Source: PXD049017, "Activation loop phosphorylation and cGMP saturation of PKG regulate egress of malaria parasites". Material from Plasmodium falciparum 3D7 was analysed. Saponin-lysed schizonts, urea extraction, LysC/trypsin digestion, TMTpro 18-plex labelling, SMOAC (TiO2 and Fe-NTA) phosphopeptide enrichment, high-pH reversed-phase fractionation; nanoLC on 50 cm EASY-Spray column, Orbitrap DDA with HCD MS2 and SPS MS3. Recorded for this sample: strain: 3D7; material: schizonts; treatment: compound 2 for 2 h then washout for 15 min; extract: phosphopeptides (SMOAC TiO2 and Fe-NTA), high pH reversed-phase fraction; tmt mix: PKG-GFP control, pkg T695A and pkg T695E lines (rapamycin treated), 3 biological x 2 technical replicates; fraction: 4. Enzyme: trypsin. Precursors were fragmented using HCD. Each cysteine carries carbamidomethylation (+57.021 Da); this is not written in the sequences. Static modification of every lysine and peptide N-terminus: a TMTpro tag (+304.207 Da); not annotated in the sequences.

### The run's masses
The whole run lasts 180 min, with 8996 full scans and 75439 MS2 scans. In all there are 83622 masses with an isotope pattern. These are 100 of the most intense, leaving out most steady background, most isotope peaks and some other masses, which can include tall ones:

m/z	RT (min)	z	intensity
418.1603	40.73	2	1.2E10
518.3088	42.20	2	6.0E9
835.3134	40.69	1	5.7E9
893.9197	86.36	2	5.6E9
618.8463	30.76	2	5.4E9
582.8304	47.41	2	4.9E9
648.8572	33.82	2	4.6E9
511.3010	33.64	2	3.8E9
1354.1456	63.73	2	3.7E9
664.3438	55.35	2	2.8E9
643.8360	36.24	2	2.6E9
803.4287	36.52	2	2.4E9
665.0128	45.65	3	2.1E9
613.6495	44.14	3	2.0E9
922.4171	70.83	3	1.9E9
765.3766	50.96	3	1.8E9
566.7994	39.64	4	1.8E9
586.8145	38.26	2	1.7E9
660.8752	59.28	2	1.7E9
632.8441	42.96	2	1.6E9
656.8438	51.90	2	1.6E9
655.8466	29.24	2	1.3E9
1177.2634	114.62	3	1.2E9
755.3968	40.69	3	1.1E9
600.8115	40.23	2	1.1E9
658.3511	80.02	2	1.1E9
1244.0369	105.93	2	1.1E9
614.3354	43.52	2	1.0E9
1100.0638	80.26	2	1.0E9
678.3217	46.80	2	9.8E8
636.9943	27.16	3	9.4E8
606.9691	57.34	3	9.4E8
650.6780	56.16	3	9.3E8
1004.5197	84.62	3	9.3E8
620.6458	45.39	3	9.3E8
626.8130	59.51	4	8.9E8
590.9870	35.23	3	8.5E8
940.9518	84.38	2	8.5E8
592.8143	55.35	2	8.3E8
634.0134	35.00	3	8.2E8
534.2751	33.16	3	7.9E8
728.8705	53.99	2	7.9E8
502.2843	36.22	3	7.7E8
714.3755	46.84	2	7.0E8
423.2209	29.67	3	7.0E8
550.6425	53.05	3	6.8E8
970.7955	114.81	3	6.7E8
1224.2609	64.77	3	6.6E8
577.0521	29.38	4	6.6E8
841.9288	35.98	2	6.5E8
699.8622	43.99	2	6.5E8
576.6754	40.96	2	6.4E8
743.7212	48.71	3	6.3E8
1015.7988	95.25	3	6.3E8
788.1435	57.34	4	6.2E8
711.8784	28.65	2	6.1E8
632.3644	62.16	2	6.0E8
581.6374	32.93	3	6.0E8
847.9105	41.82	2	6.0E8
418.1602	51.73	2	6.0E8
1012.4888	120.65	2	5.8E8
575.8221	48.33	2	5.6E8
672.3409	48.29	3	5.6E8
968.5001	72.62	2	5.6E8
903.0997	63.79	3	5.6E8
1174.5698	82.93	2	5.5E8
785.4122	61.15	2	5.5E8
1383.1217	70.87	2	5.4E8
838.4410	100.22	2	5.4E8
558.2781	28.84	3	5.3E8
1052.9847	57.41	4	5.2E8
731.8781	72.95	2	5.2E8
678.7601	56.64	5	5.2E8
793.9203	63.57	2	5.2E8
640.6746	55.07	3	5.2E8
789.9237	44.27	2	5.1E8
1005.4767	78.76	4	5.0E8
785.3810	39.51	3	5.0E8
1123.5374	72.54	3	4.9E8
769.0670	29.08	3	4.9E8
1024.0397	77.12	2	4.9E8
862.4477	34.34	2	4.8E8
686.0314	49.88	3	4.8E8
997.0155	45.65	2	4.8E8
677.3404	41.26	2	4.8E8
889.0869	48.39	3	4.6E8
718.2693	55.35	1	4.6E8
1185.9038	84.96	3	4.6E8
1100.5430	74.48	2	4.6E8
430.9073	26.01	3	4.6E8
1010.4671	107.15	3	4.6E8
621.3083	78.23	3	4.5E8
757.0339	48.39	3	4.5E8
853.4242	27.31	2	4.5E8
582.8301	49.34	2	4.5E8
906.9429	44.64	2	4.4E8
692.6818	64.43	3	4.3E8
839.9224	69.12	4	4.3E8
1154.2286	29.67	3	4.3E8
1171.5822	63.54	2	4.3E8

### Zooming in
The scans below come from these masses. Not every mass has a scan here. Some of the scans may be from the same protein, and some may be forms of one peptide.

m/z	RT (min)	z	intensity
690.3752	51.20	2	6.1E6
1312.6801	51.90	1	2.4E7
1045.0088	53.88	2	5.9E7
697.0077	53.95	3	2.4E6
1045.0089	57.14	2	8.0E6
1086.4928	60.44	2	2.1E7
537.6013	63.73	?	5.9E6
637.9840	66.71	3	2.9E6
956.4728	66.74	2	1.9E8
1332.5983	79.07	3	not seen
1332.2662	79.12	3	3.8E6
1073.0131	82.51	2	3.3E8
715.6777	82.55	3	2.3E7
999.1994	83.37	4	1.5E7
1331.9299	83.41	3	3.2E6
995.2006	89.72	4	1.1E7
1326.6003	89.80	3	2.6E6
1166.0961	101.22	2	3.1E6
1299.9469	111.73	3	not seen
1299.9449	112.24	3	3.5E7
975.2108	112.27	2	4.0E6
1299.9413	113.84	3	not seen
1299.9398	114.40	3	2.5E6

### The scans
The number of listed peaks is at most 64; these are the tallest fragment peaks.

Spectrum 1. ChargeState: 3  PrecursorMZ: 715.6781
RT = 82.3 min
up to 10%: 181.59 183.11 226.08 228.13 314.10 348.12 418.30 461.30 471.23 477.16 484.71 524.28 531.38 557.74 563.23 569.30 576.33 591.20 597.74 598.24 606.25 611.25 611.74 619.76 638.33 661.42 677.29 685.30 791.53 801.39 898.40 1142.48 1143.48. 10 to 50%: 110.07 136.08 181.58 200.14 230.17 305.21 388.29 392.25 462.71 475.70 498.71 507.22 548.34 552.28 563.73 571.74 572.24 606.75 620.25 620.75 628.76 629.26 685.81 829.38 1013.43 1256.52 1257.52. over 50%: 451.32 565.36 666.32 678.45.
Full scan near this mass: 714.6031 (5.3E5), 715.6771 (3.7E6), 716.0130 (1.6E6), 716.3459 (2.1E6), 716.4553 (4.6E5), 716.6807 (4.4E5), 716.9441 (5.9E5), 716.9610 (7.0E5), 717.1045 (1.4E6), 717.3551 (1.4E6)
Peak identities: 565.36 is y2+ | 678.45 is y3+ | 451.32 is y1+ | 666.32 is b3+ | 305.21 is intact tag | 136.08 is Imm-Y | 1257.52 is b8-H3PO4+ isotope | 392.25 is b1+ | 552.28 is b2+ | 1256.52 is b8-H3PO4+ | 1013.43 is b6-H3PO4+ | 548.34 is y2-NH3+ | 829.38 is b4+ | 200.14 is internal NI-CO | 1143.48 is b7-H3PO4+ isotope | 1142.48 is b7-H3PO4+ | 638.33 is a3+ | 898.40 is b5-H3PO4+ | 661.42 is y3-NH3+ | 228.13 is internal NI | 801.39 is a4+ | 791.53 is y4+ | 524.28 is a2+
Best match: SCNYS[Phospho]DENILNK, 0.99
From: AP2 domain transcription factor, putative (PF3D7_1107800, Q8IIS4)

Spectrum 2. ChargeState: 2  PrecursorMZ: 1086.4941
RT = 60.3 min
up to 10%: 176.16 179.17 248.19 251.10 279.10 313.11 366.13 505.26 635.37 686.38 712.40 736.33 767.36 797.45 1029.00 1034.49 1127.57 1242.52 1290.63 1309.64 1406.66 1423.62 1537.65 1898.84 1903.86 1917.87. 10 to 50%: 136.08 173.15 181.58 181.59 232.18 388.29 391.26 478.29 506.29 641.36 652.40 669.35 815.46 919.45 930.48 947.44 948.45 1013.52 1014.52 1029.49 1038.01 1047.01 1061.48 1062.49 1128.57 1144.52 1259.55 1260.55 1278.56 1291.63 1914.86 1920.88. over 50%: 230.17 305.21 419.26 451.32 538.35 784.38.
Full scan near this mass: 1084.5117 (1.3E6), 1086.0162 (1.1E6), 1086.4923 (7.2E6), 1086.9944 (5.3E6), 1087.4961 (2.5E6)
Peak identities: 784.38 is b4+ | 305.21 is intact tag | 419.26 is b1+ | 451.32 is y1+ | 538.35 is y2+ | 506.29 is b2+ | 652.40 is y3+ | 815.46 is y4+ | 1014.52 is y6-H3PO4+ isotope | 1062.49 is b6+ isotope | 669.35 is b3+ | 948.45 is b5+ isotope | 1061.48 is b6+ | 1013.52 is y6-H3PO4+ | 478.29 is a2+ | 930.48 is y5+ | 947.44 is b5+ | 391.26 is a1+ | 641.36 is a3+ | 136.08 is Imm-Y | 1259.55 is b8-H3PO4+ | 1291.63 is y8-H3PO4+ isotope | 1144.52 is b7-H3PO4+ | 919.45 is a5+ | 1290.63 is y8-H3PO4+ | 767.36 is b4-NH3+ | 635.37 is y3-NH3+ | 251.10 is internal SY | 1127.57 is y7-H3PO4+ | 797.45 is y4-H2O+ | 279.10 is internal YD | 366.13 is internal SYD
Best match: NSYDYNT[Phospho]DYNSK, 0.99
From: AP2 domain transcription factor, putative (PF3D7_1107800, Q8IIS4)

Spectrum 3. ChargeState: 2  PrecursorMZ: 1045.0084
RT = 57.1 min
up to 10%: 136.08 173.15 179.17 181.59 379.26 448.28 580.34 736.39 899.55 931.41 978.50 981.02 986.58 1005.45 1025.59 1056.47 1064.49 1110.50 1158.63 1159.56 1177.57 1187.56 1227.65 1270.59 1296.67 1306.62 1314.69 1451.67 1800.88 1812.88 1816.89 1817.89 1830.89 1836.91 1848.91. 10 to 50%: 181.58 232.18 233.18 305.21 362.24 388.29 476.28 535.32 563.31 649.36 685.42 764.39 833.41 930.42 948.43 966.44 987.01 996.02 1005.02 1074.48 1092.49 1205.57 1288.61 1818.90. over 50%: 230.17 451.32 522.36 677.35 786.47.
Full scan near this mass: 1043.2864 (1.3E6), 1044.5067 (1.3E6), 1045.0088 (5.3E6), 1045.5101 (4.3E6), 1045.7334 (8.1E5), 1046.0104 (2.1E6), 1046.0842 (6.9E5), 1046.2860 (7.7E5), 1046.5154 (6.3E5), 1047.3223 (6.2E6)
Peak identities: 451.32 is y1+ | 522.36 is y2+ | 786.47 is y4+ | 677.35 is b4+ | 685.42 is y3+ | 305.21 is intact tag | 476.28 is b2+ | 948.43 is b7-H3PO4+ | 362.24 is b1+ | 996.02 is precursor-H3PO4++ | 563.31 is b3+ | 1092.49 is b9-H3PO4+ | 764.39 is b5+ | 649.36 is a4+ | 833.41 is b6-H3PO4+ | 535.32 is a3+ | 1205.57 is b10-H3PO4+ | 899.55 is y5+ | 1306.62 is b11-H3PO4+ | 448.28 is a2+ | 736.39 is a5+ | 986.58 is y6+ | 1158.63 is y8+ | 1314.69 is y10-H3PO4+ | 1227.65 is y9-H3PO4+ | 1005.45 is b8-H3PO4+ | 1025.59 is y7-H2O+ | 136.08 is Imm-Y
Best match: GNSNSS[Phospho]DGSITYAK, 0.75; GNSNSSDGS[Phospho]ITYAK, 0.25
Too few site-determining ions to place the modification firmly.
From: AP2 domain transcription factor, putative (PF3D7_1107800, Q8IIS4)

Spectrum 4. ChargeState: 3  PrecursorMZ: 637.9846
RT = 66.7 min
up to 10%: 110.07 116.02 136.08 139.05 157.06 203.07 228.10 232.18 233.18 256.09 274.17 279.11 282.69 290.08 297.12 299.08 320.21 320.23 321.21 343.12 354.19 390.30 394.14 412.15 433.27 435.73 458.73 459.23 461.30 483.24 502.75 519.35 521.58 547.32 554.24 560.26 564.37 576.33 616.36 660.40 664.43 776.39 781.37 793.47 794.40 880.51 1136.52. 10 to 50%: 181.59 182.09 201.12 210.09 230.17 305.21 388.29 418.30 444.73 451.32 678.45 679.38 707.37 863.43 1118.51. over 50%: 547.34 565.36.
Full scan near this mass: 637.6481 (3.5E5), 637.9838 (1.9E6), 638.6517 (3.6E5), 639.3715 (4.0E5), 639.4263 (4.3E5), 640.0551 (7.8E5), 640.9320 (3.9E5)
Peak identities: 565.36 is y2+ | 547.34 is b2+ | 451.32 is y1+ | 707.37 is b3+ | 418.30 is b1+ | 305.21 is intact tag | 679.38 is a3+ | 863.43 is b5-H3PO4+ | 678.45 is y3+ | 390.30 is a1+ | 793.47 is y4+ | 1136.52 is b8-H3PO4+ | 794.40 is b4+ | 880.51 is y5+ | 776.39 is b4-H2O+ | 519.35 is a2+ | 203.07 is internal SD | 290.08 is internal EC
Best match: LECSS[Phospho]ASDINK, 0.90
From: AP2 domain transcription factor, putative (PF3D7_1107800, Q8IIS4)

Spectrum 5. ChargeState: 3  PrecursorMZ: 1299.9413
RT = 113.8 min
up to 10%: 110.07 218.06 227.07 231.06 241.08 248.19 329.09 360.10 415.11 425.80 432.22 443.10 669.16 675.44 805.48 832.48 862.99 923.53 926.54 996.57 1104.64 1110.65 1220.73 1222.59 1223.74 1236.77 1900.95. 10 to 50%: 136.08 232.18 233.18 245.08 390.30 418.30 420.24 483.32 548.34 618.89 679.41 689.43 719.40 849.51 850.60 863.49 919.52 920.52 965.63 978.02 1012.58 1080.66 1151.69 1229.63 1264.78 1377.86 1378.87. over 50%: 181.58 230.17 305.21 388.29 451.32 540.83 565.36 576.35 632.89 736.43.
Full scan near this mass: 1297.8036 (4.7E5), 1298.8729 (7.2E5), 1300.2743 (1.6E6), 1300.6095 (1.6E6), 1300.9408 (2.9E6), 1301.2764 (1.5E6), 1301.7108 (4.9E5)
Peak identities: 736.43 is y4+ | 451.32 is y1+ | 305.21 is intact tag | 632.89 is b6++ | 540.83 is b4++ | 576.35 is b5++ | 565.36 is y2+ | 1080.66 is b4+ | 136.08 is Imm-Y | 689.43 is b7++ | 849.51 is y5+ | 1264.78 is b6+ | 418.30 is b1+ | 679.41 is y3+ | 245.08 is internal DE | 1151.69 is b5+ | 965.63 is b3+ | 719.40 is y4-NH3+ | 483.32 is b3++ | 390.30 is a1+ | 1378.87 is b7+ isotope | 1012.58 is y6+ | 1377.86 is b7+ | 548.34 is y2-NH3+ | 850.60 is b2+ | 1229.63 is y8+ | 231.06 is internal DD | 227.07 is internal DE-H2O | 805.48 is b9-H3PO4++ | 832.48 is y5-NH3+ | 218.06 is internal GC | 425.80 is b2++ | 360.10 is internal DDE
Best match: LKDDALLYS[Phospho]NDDEDEDEGCYLGNNK, 0.98
From: AP2 domain transcription factor, putative (PF3D7_1107800, Q8IIS4)

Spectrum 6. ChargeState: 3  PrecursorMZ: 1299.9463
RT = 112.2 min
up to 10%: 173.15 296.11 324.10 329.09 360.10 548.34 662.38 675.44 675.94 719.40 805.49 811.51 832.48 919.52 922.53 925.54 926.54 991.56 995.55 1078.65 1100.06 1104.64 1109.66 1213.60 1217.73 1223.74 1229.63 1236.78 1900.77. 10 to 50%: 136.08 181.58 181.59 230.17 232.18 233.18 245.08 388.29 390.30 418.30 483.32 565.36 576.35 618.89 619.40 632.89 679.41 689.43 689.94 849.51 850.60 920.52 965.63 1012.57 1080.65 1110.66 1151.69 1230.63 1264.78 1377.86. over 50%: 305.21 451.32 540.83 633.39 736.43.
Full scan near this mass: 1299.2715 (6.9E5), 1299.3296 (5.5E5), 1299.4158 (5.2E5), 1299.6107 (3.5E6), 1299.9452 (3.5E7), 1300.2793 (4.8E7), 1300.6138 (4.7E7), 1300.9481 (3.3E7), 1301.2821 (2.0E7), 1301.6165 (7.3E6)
Same precursor as scan 5, but 2 min earlier. Shared peaks include that scan's b7++, y1+, y2+, y3+, y4+, y5+, y6+ and y8+.
Peak identities: 736.43 is y4+ | 540.83 is b4++ | 305.21 is intact tag | 633.39 is b6++ isotope | 451.32 is y1+ | 632.89 is b6++ | 565.36 is y2+ | 1080.65 is b4+ | 576.35 is b5++ | 849.51 is y5+ | 689.94 is b7++ isotope | 689.43 is b7++ | 418.30 is b1+ | 136.08 is Imm-Y | 1264.78 is b6+ | 1151.69 is b5+ | 679.41 is y3+ | 1012.57 is y6+ | 390.30 is a1+ | 245.08 is internal DE | 483.32 is b3++ | 1377.86 is b7+ | 965.63 is b3+ | 850.60 is b2+ | 1230.63 is y8+ isotope | 719.40 is y4-NH3+ | 1229.63 is y8+ | 360.10 is internal DDE | 548.34 is y2-NH3+ | 1236.78 is a6+ | 995.55 is y6-NH3+ | 296.11 is internal CY-CO | 662.38 is y3-NH3+ | 324.10 is internal CY | 832.48 is y5-NH3+
Best match: LKDDALLYS[Phospho]NDDEDEDEGCYLGNNK, 0.95
From: AP2 domain transcription factor, putative (PF3D7_1107800, Q8IIS4)

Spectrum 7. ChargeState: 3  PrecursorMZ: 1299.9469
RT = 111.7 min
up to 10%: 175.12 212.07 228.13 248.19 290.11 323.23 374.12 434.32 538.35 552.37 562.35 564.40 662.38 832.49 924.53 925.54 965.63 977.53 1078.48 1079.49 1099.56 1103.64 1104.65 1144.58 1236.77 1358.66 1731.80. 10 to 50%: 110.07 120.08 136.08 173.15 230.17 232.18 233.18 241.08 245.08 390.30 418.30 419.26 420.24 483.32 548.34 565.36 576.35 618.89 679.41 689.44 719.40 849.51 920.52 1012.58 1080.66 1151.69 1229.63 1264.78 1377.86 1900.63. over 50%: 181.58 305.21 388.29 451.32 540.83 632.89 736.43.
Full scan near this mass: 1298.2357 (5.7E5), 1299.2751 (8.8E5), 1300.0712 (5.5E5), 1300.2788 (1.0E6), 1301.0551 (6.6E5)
Same precursor as scan 6. The peaks in common include that scan's b7++, y1+, y2+, y3+, y4+, y5+, y6+ and y8+.
Peak identities: 451.32 is y1+ | 305.21 is intact tag | 736.43 is y4+ | 632.89 is b6++ | 540.83 is b4++ | 136.08 is Imm-Y | 565.36 is y2+ | 1080.66 is b4+ | 849.51 is y5+ | 576.35 is b5++ | 418.30 is b1+ | 689.44 is b7++ | 679.41 is y3+ | 245.08 is internal DE | 1264.78 is b6+ | 1151.69 is b5+ | 390.30 is a1+ | 483.32 is b3++ | 1377.86 is b7+ | 1012.58 is y6+ | 548.34 is y2-NH3+ | 1229.63 is y8+ | 719.40 is y4-NH3+ | 1358.66 is y9+ | 1099.56 is b14-H3PO4++ | 965.63 is b3+ | 374.12 is internal EDE | 662.38 is y3-NH3+ | 977.53 is b12-H3PO4++ | 832.49 is y5-NH3+
Best match: LKDDALLYS[Phospho]NDDEDEDEGCYLGNNK, 0.99
From: AP2 domain transcription factor, putative (PF3D7_1107800, Q8IIS4)

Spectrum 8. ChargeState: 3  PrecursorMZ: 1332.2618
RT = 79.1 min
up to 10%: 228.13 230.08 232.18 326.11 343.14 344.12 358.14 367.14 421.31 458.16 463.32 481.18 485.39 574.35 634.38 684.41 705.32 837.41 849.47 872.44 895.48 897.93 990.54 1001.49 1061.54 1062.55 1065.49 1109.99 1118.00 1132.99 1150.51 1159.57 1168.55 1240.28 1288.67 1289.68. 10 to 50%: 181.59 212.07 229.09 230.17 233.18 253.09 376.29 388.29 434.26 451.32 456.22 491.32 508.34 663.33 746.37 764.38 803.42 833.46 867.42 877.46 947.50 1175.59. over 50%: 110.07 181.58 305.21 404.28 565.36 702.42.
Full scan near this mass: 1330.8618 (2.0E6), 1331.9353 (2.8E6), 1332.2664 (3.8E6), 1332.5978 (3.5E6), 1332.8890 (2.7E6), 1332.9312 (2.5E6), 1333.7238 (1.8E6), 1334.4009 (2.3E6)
Peak identities: 565.36 is y3+ | 404.28 is b1+ | 305.21 is intact tag | 702.42 is y4+ | 110.07 is Imm-H | 376.29 is a1+ | 451.32 is y1+ | 229.09 is internal NN | 508.34 is y2+ | 491.32 is b2+ | 803.42 is b5-CH4SO+ | 1175.59 is y8+ | 833.46 is y5+ | 253.09 is internal HD | 867.42 is b5+ | 456.22 is internal INNN | 947.50 is y6+ | 367.14 is internal NHD | 574.35 is b3-CH4SO+ | 463.32 is a2+ | 1289.68 is y9+ isotope | 228.13 is internal LN | 1288.67 is y9+ | 230.08 is internal ND | 481.18 is internal NNHD | 684.41 is y4-H2O+ | 343.14 is internal NNN | 1065.49 is b7-H3PO4+ | 458.16 is internal DNNN | 1062.55 is y7+ isotope | 344.12 is internal DNN | 1061.54 is y7+
Best match: VSM[Oxidation]NDS[Phospho]ELS[Phospho]LNNHDNNNDVIINNNMHGGK via the M+1 peak, 0.50; VSM[Oxidation]NDS[Phospho]ELS[Phospho]LN[Deamidated]NHDNNNDVIINNNMHGGK, 0.10; VSM[Oxidation]NDS[Phospho]ELS[Phospho]LNN[Deamidated]HDNNNDVIINNNMHGGK, 0.05; VSM[Oxidation]NDS[Phospho]ELS[Phospho]LNNHDN[Deamidated]NNDVIINNNMHGGK, 0.05
Either deamidation, or the instrument picked a heavier isotope.
From: AP2 domain transcription factor, putative (PF3D7_1107800, Q8IIS4), if the peptide is right

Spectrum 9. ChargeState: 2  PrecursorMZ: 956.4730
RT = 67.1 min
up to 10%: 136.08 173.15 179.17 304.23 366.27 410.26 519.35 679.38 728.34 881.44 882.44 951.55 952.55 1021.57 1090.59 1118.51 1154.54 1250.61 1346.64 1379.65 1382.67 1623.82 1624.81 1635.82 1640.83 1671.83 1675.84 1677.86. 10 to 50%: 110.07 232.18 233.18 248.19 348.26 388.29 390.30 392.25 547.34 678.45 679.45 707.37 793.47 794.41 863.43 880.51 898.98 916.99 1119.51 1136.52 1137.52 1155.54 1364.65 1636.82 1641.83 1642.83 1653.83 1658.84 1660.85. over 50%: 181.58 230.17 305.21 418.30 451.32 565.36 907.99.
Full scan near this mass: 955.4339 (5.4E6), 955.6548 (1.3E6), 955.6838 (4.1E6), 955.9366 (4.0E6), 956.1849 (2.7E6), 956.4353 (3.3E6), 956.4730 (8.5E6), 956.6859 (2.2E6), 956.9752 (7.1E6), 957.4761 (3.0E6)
The same neutral mass as scan 4, at another charge and at about the same time. Recurring here: scan 4's b2+, b3+, b4+, y1+, y2+, y3+, y4+ and y5+.
Peak identities: 305.21 is intact tag | 451.32 is y1+ | 565.36 is y2+ | 418.30 is b1+ | 547.34 is b2+ | 390.30 is a1+ | 707.37 is b3+ | 678.45 is y3+ | 1136.52 is b8-H3PO4+ | 793.47 is y4+ | 794.41 is b4+ | 863.43 is b5-H3PO4+ | 880.51 is y5+ | 679.38 is a3+ | 952.55 is y6+ isotope | 519.35 is a2+ | 951.55 is y6+
Best match: LECSS[Phospho]ASDINK, 0.90
From: AP2 domain transcription factor, putative (PF3D7_1107800, Q8IIS4)

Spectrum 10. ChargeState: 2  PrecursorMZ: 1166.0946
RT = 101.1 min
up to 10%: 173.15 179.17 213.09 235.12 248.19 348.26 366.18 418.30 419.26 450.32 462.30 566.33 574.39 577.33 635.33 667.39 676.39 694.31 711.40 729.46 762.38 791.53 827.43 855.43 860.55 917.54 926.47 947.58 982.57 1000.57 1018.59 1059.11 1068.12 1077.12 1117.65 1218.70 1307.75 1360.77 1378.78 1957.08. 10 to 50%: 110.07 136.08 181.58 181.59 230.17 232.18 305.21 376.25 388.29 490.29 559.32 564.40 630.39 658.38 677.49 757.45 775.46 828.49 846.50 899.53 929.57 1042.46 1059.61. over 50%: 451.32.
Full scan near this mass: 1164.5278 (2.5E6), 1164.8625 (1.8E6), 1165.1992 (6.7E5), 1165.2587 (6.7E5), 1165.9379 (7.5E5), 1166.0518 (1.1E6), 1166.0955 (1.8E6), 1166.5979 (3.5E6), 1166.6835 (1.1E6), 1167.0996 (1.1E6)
Peak identities: 451.32 is y1+ | 658.38 is b4-H3PO4+ | 559.32 is b3-H3PO4+ | 305.21 is intact tag | 376.25 is b1+ | 564.40 is y2+ | 757.45 is b5-H3PO4+ | 828.49 is b6-H3PO4+ | 490.29 is b2+ | 899.53 is b7-H3PO4+ | 677.49 is y3+ | 855.43 is b5+ | 791.53 is y4+ | 348.26 is a1+ | 947.58 is y6-H3PO4+ | 926.47 is b6+ | 1378.78 is y11-H3PO4+ | 860.55 is y5-H3PO4+ | 1000.57 is b8-H3PO4+ | 827.43 is a5+ | 1307.75 is y10-H3PO4+ | 462.30 is a2+
Best match: ANS[Phospho]VVAATSTSS[Phospho]NLIK, 0.85; ANS[Phospho]VVAATSTS[Phospho]SNLIK, 0.10
Too few site-determining ions to place the modification firmly.
From: AP2 domain transcription factor, putative (PF3D7_1107800, Q8IIS4)

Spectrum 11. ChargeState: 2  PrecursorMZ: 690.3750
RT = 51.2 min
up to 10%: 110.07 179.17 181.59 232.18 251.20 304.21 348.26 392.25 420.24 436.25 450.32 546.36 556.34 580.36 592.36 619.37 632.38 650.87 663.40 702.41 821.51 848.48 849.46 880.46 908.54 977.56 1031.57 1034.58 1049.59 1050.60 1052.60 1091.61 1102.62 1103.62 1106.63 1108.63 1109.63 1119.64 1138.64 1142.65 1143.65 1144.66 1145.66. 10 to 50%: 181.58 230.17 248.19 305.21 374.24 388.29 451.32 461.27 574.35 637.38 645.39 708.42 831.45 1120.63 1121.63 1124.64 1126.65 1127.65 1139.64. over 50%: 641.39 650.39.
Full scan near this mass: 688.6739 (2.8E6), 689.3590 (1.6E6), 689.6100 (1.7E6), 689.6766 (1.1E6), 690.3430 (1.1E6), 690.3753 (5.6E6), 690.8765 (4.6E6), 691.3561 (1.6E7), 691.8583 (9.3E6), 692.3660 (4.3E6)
Peak identities: 641.39 is precursor-H3PO4++ | 451.32 is y1+ | 637.38 is y3+ | 305.21 is intact tag | 708.42 is y4+ | 645.39 is b4-H3PO4+ | 831.45 is b6-H3PO4+ | 461.27 is b2-H3PO4+ | 574.35 is b3-H3PO4+ | 580.36 is y2+ | 908.54 is y6+ | 702.41 is b5-H3PO4+ | 821.51 is y5+ | 619.37 is y3-H2O+
Best match: S[Phospho]SLAGEK, 0.70; SS[Phospho]LAGEK, 0.30
Too few site-determining ions to place the modification firmly.
From: AP2 domain transcription factor, putative (PF3D7_1107800, Q8IIS4)

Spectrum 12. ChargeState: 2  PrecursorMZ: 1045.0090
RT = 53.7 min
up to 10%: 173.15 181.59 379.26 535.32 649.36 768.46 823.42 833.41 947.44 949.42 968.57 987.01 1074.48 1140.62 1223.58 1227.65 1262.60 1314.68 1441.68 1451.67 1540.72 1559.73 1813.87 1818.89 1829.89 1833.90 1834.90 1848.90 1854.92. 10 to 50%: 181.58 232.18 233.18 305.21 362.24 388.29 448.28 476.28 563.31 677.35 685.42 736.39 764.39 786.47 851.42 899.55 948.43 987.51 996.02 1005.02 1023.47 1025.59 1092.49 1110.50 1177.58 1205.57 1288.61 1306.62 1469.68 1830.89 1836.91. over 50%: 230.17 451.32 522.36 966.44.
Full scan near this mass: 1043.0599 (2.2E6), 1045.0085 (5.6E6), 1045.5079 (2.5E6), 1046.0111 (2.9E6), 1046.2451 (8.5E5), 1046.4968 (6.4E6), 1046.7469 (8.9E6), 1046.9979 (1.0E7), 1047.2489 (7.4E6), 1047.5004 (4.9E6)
Peak identities: 451.32 is y1+ | 522.36 is y2+ | 966.44 is b7+ | 305.21 is intact tag | 685.42 is y3+ | 786.47 is y4+ | 996.02 is precursor-H3PO4++ | 677.35 is b4+ | 1025.59 is y7-H3PO4+ | 1092.49 is b9-H3PO4+ | 476.28 is b2+ | 362.24 is b1+ | 764.39 is b5+ | 1205.57 is b10-H3PO4+ | 563.31 is b3+ | 1023.47 is b8+ | 1469.68 is b12-H3PO4+ | 899.55 is y5+ | 1306.62 is b11-H3PO4+ | 851.42 is b6+ | 448.28 is a2+ | 736.39 is a5+ | 948.43 is b7-H2O+ | 535.32 is a3+ | 649.36 is a4+ | 1540.72 is b13-H3PO4+ | 1140.62 is y8-H3PO4+ | 1314.68 is y10-H3PO4+ | 949.42 is b7-NH3+ | 968.57 is y6-H3PO4+ | 1227.65 is y9-H3PO4+ | 823.42 is a6+ | 768.46 is y4-H2O+ | 833.41 is b6-H2O+
Best match: GNSNSSDGS[Phospho]ITYAK, 0.90; GNSNSSDGSIT[Phospho]YAK, 0.05
Too few site-determining ions to place the modification firmly.
From: AP2 domain transcription factor, putative (PF3D7_1107800, Q8IIS4)

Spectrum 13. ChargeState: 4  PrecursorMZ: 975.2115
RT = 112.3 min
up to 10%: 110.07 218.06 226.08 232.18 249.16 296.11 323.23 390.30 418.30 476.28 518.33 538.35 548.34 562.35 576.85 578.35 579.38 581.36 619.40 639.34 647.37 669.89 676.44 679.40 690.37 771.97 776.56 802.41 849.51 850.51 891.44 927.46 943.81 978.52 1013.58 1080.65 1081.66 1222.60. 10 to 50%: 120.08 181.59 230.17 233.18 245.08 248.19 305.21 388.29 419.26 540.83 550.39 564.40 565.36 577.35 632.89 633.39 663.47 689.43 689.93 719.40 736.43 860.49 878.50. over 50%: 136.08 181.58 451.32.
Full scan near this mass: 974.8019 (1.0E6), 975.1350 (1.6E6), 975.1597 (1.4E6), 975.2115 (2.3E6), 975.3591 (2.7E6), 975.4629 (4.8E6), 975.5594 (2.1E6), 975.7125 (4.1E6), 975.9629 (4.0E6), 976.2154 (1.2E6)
Peak identities: 451.32 is y1+ | 136.08 is Imm-Y | 305.21 is intact tag | 736.43 is y4+ | 689.93 is b7++ isotope | 689.43 is b7++ | 633.39 is b6++ isotope | 632.89 is b6++ | 565.36 is y2+ | 540.83 is b4++ | 719.40 is y4-NH3+ | 679.40 is y3+ | 418.30 is b1+ | 850.51 is y5+ isotope | 849.51 is y5+ | 548.34 is y2-NH3+ | 1080.65 is b4+ | 390.30 is a1+
Best match: LKDDALLYS[Phospho]NDDEDEDEGCYLGNNK, 0.30; LKDDALLYSNDDEDEDEGCY[Phospho]LGNNK, 0.30; LKDDALLY[Phospho]SNDDEDEDEGCYLGNNK, 0.25
Too few site-determining ions to place the modification firmly.
From: AP2 domain transcription factor, putative (PF3D7_1107800, Q8IIS4)

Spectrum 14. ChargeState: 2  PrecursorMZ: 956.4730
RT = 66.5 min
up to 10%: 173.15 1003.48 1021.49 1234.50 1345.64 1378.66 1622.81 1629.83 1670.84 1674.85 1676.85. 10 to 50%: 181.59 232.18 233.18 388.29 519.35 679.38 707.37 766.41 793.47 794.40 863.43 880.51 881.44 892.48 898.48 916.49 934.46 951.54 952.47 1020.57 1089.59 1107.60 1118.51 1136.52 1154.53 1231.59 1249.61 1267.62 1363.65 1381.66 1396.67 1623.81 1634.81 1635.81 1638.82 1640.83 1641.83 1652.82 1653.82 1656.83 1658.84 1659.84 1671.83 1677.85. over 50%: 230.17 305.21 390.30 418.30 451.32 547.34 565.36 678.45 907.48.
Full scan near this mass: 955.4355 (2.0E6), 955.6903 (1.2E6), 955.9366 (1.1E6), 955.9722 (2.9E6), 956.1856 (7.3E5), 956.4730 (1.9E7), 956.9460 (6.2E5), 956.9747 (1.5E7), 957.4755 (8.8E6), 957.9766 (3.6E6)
Same precursor as scan 9. Recurring here: scan 9's b3+, b4+, y1+, y2+, y3+, y4+, y5+ and y6+.
Peak identities: 418.30 is b1+ | 305.21 is intact tag | 451.32 is y1+ | 907.48 is precursor-H3PO4++ | 547.34 is b2+ | 565.36 is y2+ | 678.45 is y3+ | 390.30 is a1+ | 707.37 is b3+ | 1136.52 is b8-H3PO4+ | 863.43 is b5-H3PO4+ | 880.51 is y5+ | 793.47 is y4+ | 679.38 is a3+ | 794.40 is b4+ | 951.54 is y6+ | 934.46 is b6-H3PO4+ | 1249.61 is b9-H3PO4+ | 1107.60 is y8-H3PO4+ | 1020.57 is y7-H3PO4+ | 519.35 is a2+ | 1267.62 is y9-H3PO4+ | 1396.67 is y10-H3PO4+ | 1363.65 is b10-H3PO4+ | 766.41 is a4+ | 1234.50 is b8+ | 1021.49 is b7-H3PO4+
Best match: LECSS[Phospho]ASDINK, 0.55; LECSSAS[Phospho]DINK, 0.45
Too few site-determining ions to place the modification firmly.
From: AP2 domain transcription factor, putative (PF3D7_1107800, Q8IIS4)

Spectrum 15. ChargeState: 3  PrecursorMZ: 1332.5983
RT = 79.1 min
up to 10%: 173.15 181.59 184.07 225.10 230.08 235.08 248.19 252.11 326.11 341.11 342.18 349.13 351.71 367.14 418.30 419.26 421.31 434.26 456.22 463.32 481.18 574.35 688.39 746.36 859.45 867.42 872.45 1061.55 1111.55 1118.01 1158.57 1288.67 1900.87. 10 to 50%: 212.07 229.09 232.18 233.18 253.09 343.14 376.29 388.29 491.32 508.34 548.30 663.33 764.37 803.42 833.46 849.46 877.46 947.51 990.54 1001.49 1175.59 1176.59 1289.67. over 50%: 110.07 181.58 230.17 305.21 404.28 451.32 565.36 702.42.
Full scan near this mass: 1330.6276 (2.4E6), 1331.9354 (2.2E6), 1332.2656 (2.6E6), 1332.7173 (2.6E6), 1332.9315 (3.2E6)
Peak identities: 565.36 is y3+ | 305.21 is intact tag | 404.28 is b1+ | 702.42 is y4+ | 110.07 is Imm-H | 451.32 is y1+ | 376.29 is a1+ | 508.34 is y2+ | 229.09 is internal NN | 491.32 is b2+ | 803.42 is b5-CH4SO+ | 1176.59 is y8+ isotope | 833.46 is y5+ | 1175.59 is y8+ | 343.14 is internal NNN | 253.09 is internal HD | 1289.67 is y9+ isotope | 947.51 is y6+ | 463.32 is a2+ | 1288.67 is y9+ | 1061.55 is y7+ | 574.35 is b3-CH4SO+ | 867.42 is b5+ | 252.11 is internal NH | 230.08 is internal ND | 351.71 is y4++ | 1158.57 is y8-NH3+ | 367.14 is internal NHD | 342.18 is internal LNN | 456.22 is internal INNN | 688.39 is b4-CH4SO+ | 481.18 is internal NNHD | 225.10 is internal HD-CO
Best match: VSM[Oxidation]NDS[Phospho]ELS[Phospho]LNNHDNNNDVIINNNMHGGK via the M+2 peak, 0.70
From: AP2 domain transcription factor, putative (PF3D7_1107800, Q8IIS4), if the peptide is right

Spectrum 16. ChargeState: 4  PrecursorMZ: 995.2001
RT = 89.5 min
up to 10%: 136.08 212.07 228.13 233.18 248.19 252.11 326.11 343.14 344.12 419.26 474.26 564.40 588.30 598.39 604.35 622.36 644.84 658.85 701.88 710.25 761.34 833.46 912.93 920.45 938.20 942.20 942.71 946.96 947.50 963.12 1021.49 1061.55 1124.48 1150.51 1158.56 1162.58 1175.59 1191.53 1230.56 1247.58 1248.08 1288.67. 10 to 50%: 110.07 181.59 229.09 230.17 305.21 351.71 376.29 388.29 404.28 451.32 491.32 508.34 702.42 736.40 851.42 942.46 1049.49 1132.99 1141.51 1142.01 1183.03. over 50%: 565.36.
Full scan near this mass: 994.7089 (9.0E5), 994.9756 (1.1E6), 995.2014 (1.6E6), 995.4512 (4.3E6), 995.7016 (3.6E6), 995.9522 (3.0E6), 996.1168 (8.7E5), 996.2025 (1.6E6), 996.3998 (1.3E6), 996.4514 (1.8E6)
Peak identities: 565.36 is y3+ | 110.07 is Imm-H | 451.32 is y1+ | 702.42 is y4+ | 351.71 is y4++ | 404.28 is b1+ | 508.34 is y2+ | 305.21 is intact tag | 851.42 is b5+ | 229.09 is internal NN | 376.29 is a1+ | 736.40 is b4+ | 491.32 is b2+ | 1049.49 is b7-H3PO4+ | 588.30 is y8++ | 920.45 is b6-H3PO4+ | 947.50 is y6+ | 1175.59 is y8+ | 833.46 is y5+ | 622.36 is b3+ | 644.84 is y9++ | 343.14 is internal NNN | 1288.67 is y9+ | 1061.55 is y7+ | 252.11 is internal NH | 344.12 is internal DNN | 604.35 is b3-H2O+ | 228.13 is internal LN | 1158.56 is y8-NH3+ | 474.26 is y6++
Best match: VSMNDS[Phospho]ELS[Phospho]LNNHDNNNDVIINNNMHGGK, 0.99
From: AP2 domain transcription factor, putative (PF3D7_1107800, Q8IIS4)

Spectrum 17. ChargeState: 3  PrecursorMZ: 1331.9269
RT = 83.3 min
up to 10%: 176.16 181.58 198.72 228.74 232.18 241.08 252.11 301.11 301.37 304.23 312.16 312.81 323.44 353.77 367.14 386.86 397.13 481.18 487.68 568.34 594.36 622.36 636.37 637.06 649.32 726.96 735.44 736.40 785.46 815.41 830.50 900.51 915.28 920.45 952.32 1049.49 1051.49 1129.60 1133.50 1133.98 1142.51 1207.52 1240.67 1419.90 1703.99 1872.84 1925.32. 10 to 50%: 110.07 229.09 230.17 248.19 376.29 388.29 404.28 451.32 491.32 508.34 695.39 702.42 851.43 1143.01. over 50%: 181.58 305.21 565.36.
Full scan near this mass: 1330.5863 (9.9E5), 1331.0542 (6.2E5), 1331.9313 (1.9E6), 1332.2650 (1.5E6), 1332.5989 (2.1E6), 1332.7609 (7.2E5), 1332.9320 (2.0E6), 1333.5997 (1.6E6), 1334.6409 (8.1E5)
Relative to scan 16, this peptide measures about 15.99 Da heavier. Recurring here: scan 16's b2+, b3+, b4+, b5+, y1+, y2+, y3+ and y4+.
Peak identities: 305.21 is intact tag | 565.36 is y3+ | 404.28 is b1+ | 376.29 is a1+ | 702.42 is y4+ | 451.32 is y1+ | 110.07 is Imm-H | 491.32 is b2+ | 508.34 is y2+ | 851.43 is b5+ | 736.40 is b4+ | 785.46 is y5-CH4SO+ | 1240.67 is y9-CH4SO+ | 1049.49 is b7-H3PO4+ | 481.18 is internal NNHD | 252.11 is internal HGG | 367.14 is internal NHD | 594.36 is a3+ | 920.45 is b6-H3PO4+ | 622.36 is b3+
Best match: VSMNDS[Phospho]ELS[Phospho]LNNHDNNNDVIINNNM[Oxidation]HGGK, 0.90
From: AP2 domain transcription factor, putative (PF3D7_1107800, Q8IIS4)

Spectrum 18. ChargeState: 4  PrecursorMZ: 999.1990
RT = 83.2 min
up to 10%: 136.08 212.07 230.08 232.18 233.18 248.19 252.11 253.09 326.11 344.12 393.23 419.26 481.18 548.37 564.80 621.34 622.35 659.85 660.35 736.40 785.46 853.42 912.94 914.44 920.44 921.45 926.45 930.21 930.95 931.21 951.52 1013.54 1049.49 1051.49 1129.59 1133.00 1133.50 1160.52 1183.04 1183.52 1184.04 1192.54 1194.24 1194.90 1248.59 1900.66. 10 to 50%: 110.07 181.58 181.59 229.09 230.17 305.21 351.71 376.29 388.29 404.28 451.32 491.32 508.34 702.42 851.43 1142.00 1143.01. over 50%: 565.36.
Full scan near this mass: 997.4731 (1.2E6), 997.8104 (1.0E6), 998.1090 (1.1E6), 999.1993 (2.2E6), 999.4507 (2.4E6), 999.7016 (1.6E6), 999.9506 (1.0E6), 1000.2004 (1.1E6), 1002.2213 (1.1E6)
The same neutral mass as scan 17, at another charge and at about the same time. Shared peaks include scan 17's b2+, b3+, b4+, b5+, y1+, y2+, y3+ and y4+.
Peak identities: 565.36 is y3+ | 110.07 is Imm-H | 451.32 is y1+ | 404.28 is b1+ | 305.21 is intact tag | 508.34 is y2+ | 702.42 is y4+ | 229.09 is internal NN | 376.29 is a1+ | 351.71 is y4++ | 491.32 is b2+ | 851.43 is b5+ | 1049.49 is b7-H3PO4+ | 736.40 is b4+ | 230.08 is internal ND | 253.09 is internal HD | 481.18 is internal NNHD | 920.44 is b6-H3PO4+ | 252.11 is internal NH | 344.12 is internal DNN | 785.46 is y5-CH4SO+ | 1013.54 is y7-CH4SO+ | 622.35 is b3+
Best match: VSMNDS[Phospho]ELS[Phospho]LNNHDNNNDVIINNNM[Oxidation]HGGK, 0.90
From: AP2 domain transcription factor, putative (PF3D7_1107800, Q8IIS4)

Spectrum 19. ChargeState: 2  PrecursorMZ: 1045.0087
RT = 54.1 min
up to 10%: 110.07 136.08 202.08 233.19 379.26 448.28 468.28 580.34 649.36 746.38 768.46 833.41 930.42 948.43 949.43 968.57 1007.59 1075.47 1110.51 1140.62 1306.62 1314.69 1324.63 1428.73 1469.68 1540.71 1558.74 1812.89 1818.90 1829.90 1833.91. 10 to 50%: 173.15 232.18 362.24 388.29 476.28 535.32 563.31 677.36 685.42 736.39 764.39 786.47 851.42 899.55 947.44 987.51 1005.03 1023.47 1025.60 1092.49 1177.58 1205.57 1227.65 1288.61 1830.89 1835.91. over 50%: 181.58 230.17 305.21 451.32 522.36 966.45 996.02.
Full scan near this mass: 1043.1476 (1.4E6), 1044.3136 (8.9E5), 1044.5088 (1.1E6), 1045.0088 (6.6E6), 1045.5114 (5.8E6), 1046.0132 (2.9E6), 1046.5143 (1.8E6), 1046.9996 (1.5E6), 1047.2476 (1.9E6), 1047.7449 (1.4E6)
The same precursor as scan 12 and at about the same time. Recurring here: scan 12's b6+, b7+, b8+, y1+, y2+, y3+, y4+ and y5+.
Peak identities: 451.32 is y1+ | 966.45 is b7+ | 522.36 is y2+ | 305.21 is intact tag | 996.02 is precursor-H3PO4++ | 685.42 is y3+ | 677.36 is b4+ | 786.47 is y4+ | 1025.60 is y7-H3PO4+ | 1092.49 is b9-H3PO4+ | 476.28 is b2+ | 362.24 is b1+ | 563.31 is b3+ | 1205.57 is b10-H3PO4+ | 764.39 is b5+ | 736.39 is a5+ | 899.55 is y5+ | 1023.47 is b8+ | 851.42 is b6+ | 535.32 is a3+ | 1227.65 is y9-H3PO4+ | 1306.62 is b11-H3PO4+ | 949.43 is b7-NH3+ | 1140.62 is y8-H3PO4+ | 1540.71 is b13-H3PO4+ | 968.57 is y6-H3PO4+ | 448.28 is a2+ | 1469.68 is b12-H3PO4+ | 833.41 is b6-H2O+ | 649.36 is a4+ | 948.43 is b7-H2O+ | 202.08 is internal NS | 1314.69 is y10-H3PO4+ | 768.46 is y4-H2O+ | 1428.73 is y11-H3PO4+ | 746.38 is b5-H2O+ | 136.08 is Imm-Y
Best match: GNSNSSDGS[Phospho]ITYAK, 0.99
From: AP2 domain transcription factor, putative (PF3D7_1107800, Q8IIS4)

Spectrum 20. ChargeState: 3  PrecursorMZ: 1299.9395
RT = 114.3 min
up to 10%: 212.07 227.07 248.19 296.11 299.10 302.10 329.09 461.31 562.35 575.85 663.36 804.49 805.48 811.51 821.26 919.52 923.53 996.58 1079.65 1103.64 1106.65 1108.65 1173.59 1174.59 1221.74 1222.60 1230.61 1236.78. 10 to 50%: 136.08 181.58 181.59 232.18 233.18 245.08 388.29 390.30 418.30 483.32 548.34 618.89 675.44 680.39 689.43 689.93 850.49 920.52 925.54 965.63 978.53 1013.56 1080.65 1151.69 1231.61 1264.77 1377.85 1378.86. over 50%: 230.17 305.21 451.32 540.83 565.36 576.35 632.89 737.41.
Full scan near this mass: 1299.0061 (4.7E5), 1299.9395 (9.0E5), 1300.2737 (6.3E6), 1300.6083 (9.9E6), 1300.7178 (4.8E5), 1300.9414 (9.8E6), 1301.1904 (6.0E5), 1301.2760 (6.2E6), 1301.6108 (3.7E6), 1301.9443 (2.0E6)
The same precursor as scan 5 and at about the same time. Recurring here: scan 5's b5+, b5++, b6+, b6++, b7+, b7++, y1+ and y2+.
Peak identities: 565.36 is y2+ | 305.21 is intact tag | 540.83 is b4++ | 632.89 is b6++ | 451.32 is y1+ | 576.35 is b5++ | 1080.65 is b4+ | 136.08 is Imm-Y | 418.30 is b1+ | 1264.77 is b6+ | 689.93 is b7++ isotope | 689.43 is b7++ | 1151.69 is b5+ | 965.63 is b3+ | 483.32 is b3++ | 390.30 is a1+ | 1378.86 is b7+ isotope | 245.08 is internal DE | 548.34 is y2-NH3+ | 1377.85 is b7+ | 663.36 is internal KDD | 805.48 is b9-H3PO4++ | 1236.78 is a6+ | 302.10 is internal DDA | 227.07 is internal DE-H2O
Best match: LKDDALLYS[Phospho]NDDEDEDEGCYLGNNK, 0.70; LKDDALLYSNDDEDEDEGCY[Phospho]LGNNK, 0.15
Too few site-determining ions to place the modification firmly.
From: AP2 domain transcription factor, putative (PF3D7_1107800, Q8IIS4)

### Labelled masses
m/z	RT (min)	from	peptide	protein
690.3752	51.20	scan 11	S[Phospho]SLAGEK (site uncertain)	AP2 domain transcription factor, putative (Q8IIS4)
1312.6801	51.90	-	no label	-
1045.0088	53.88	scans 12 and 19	GNSNSSDGS[Phospho]ITYAK	AP2 domain transcription factor, putative (Q8IIS4)
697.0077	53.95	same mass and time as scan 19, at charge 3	GNSNSSDGS[Phospho]ITYAK	AP2 domain transcription factor, putative (Q8IIS4)
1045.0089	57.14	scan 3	GNSNSS[Phospho]DGSITYAK (site uncertain)	AP2 domain transcription factor, putative (Q8IIS4)
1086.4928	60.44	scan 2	NSYDYNT[Phospho]DYNSK	AP2 domain transcription factor, putative (Q8IIS4)
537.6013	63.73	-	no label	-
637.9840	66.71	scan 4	LECSS[Phospho]ASDINK	AP2 domain transcription factor, putative (Q8IIS4)
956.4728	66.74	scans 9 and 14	LECSS[Phospho]ASDINK	AP2 domain transcription factor, putative (Q8IIS4)
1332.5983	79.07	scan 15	VSM[Oxidation]NDS[Phospho]ELS[Phospho]LNNHDNNNDVIINNNMHGGK via the M+2 peak (uncertain)	AP2 domain transcription factor, putative (Q8IIS4), if the peptide is right
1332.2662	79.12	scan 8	VSM[Oxidation]NDS[Phospho]ELS[Phospho]LNNHDNNNDVIINNNMHGGK via the M+1 peak (uncertain)	AP2 domain transcription factor, putative (Q8IIS4), if the peptide is right
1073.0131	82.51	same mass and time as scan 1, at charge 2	SCNYS[Phospho]DENILNK	AP2 domain transcription factor, putative (Q8IIS4)
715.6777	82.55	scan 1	SCNYS[Phospho]DENILNK	AP2 domain transcription factor, putative (Q8IIS4)
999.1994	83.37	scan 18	VSMNDS[Phospho]ELS[Phospho]LNNHDNNNDVIINNNM[Oxidation]HGGK	AP2 domain transcription factor, putative (Q8IIS4)
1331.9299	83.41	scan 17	VSMNDS[Phospho]ELS[Phospho]LNNHDNNNDVIINNNM[Oxidation]HGGK	AP2 domain transcription factor, putative (Q8IIS4)
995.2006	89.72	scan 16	VSMNDS[Phospho]ELS[Phospho]LNNHDNNNDVIINNNMHGGK	AP2 domain transcription factor, putative (Q8IIS4)
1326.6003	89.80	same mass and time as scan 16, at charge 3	VSMNDS[Phospho]ELS[Phospho]LNNHDNNNDVIINNNMHGGK	AP2 domain transcription factor, putative (Q8IIS4)
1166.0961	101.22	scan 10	ANS[Phospho]VVAATSTSS[Phospho]NLIK (site uncertain)	AP2 domain transcription factor, putative (Q8IIS4)
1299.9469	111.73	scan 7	LKDDALLYS[Phospho]NDDEDEDEGCYLGNNK	AP2 domain transcription factor, putative (Q8IIS4)
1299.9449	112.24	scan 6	LKDDALLYS[Phospho]NDDEDEDEGCYLGNNK	AP2 domain transcription factor, putative (Q8IIS4)
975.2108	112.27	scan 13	LKDDALLYS[Phospho]NDDEDEDEGCYLGNNK (site uncertain)	AP2 domain transcription factor, putative (Q8IIS4)
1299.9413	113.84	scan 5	LKDDALLYS[Phospho]NDDEDEDEGCYLGNNK	AP2 domain transcription factor, putative (Q8IIS4)
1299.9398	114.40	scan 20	LKDDALLYS[Phospho]NDDEDEDEGCYLGNNK (site uncertain)	AP2 domain transcription factor, putative (Q8IIS4)

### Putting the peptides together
- Scans 1, 2, 3, 4, 5, 6, 7, 9, 10, 11, 12, 13, 14, 16, 17, 18, 19 and 20: 8 peptides of AP2 domain transcription factor, putative (PF3D7_1107800, Q8IIS4). These scans cover residues 885-896, 1035-1045, 1346-1386, 1563-1578, 1599-1612, 1616-1640 and 1729-1735 of its 1828 residues. Scans 8 and 15 may belong here too.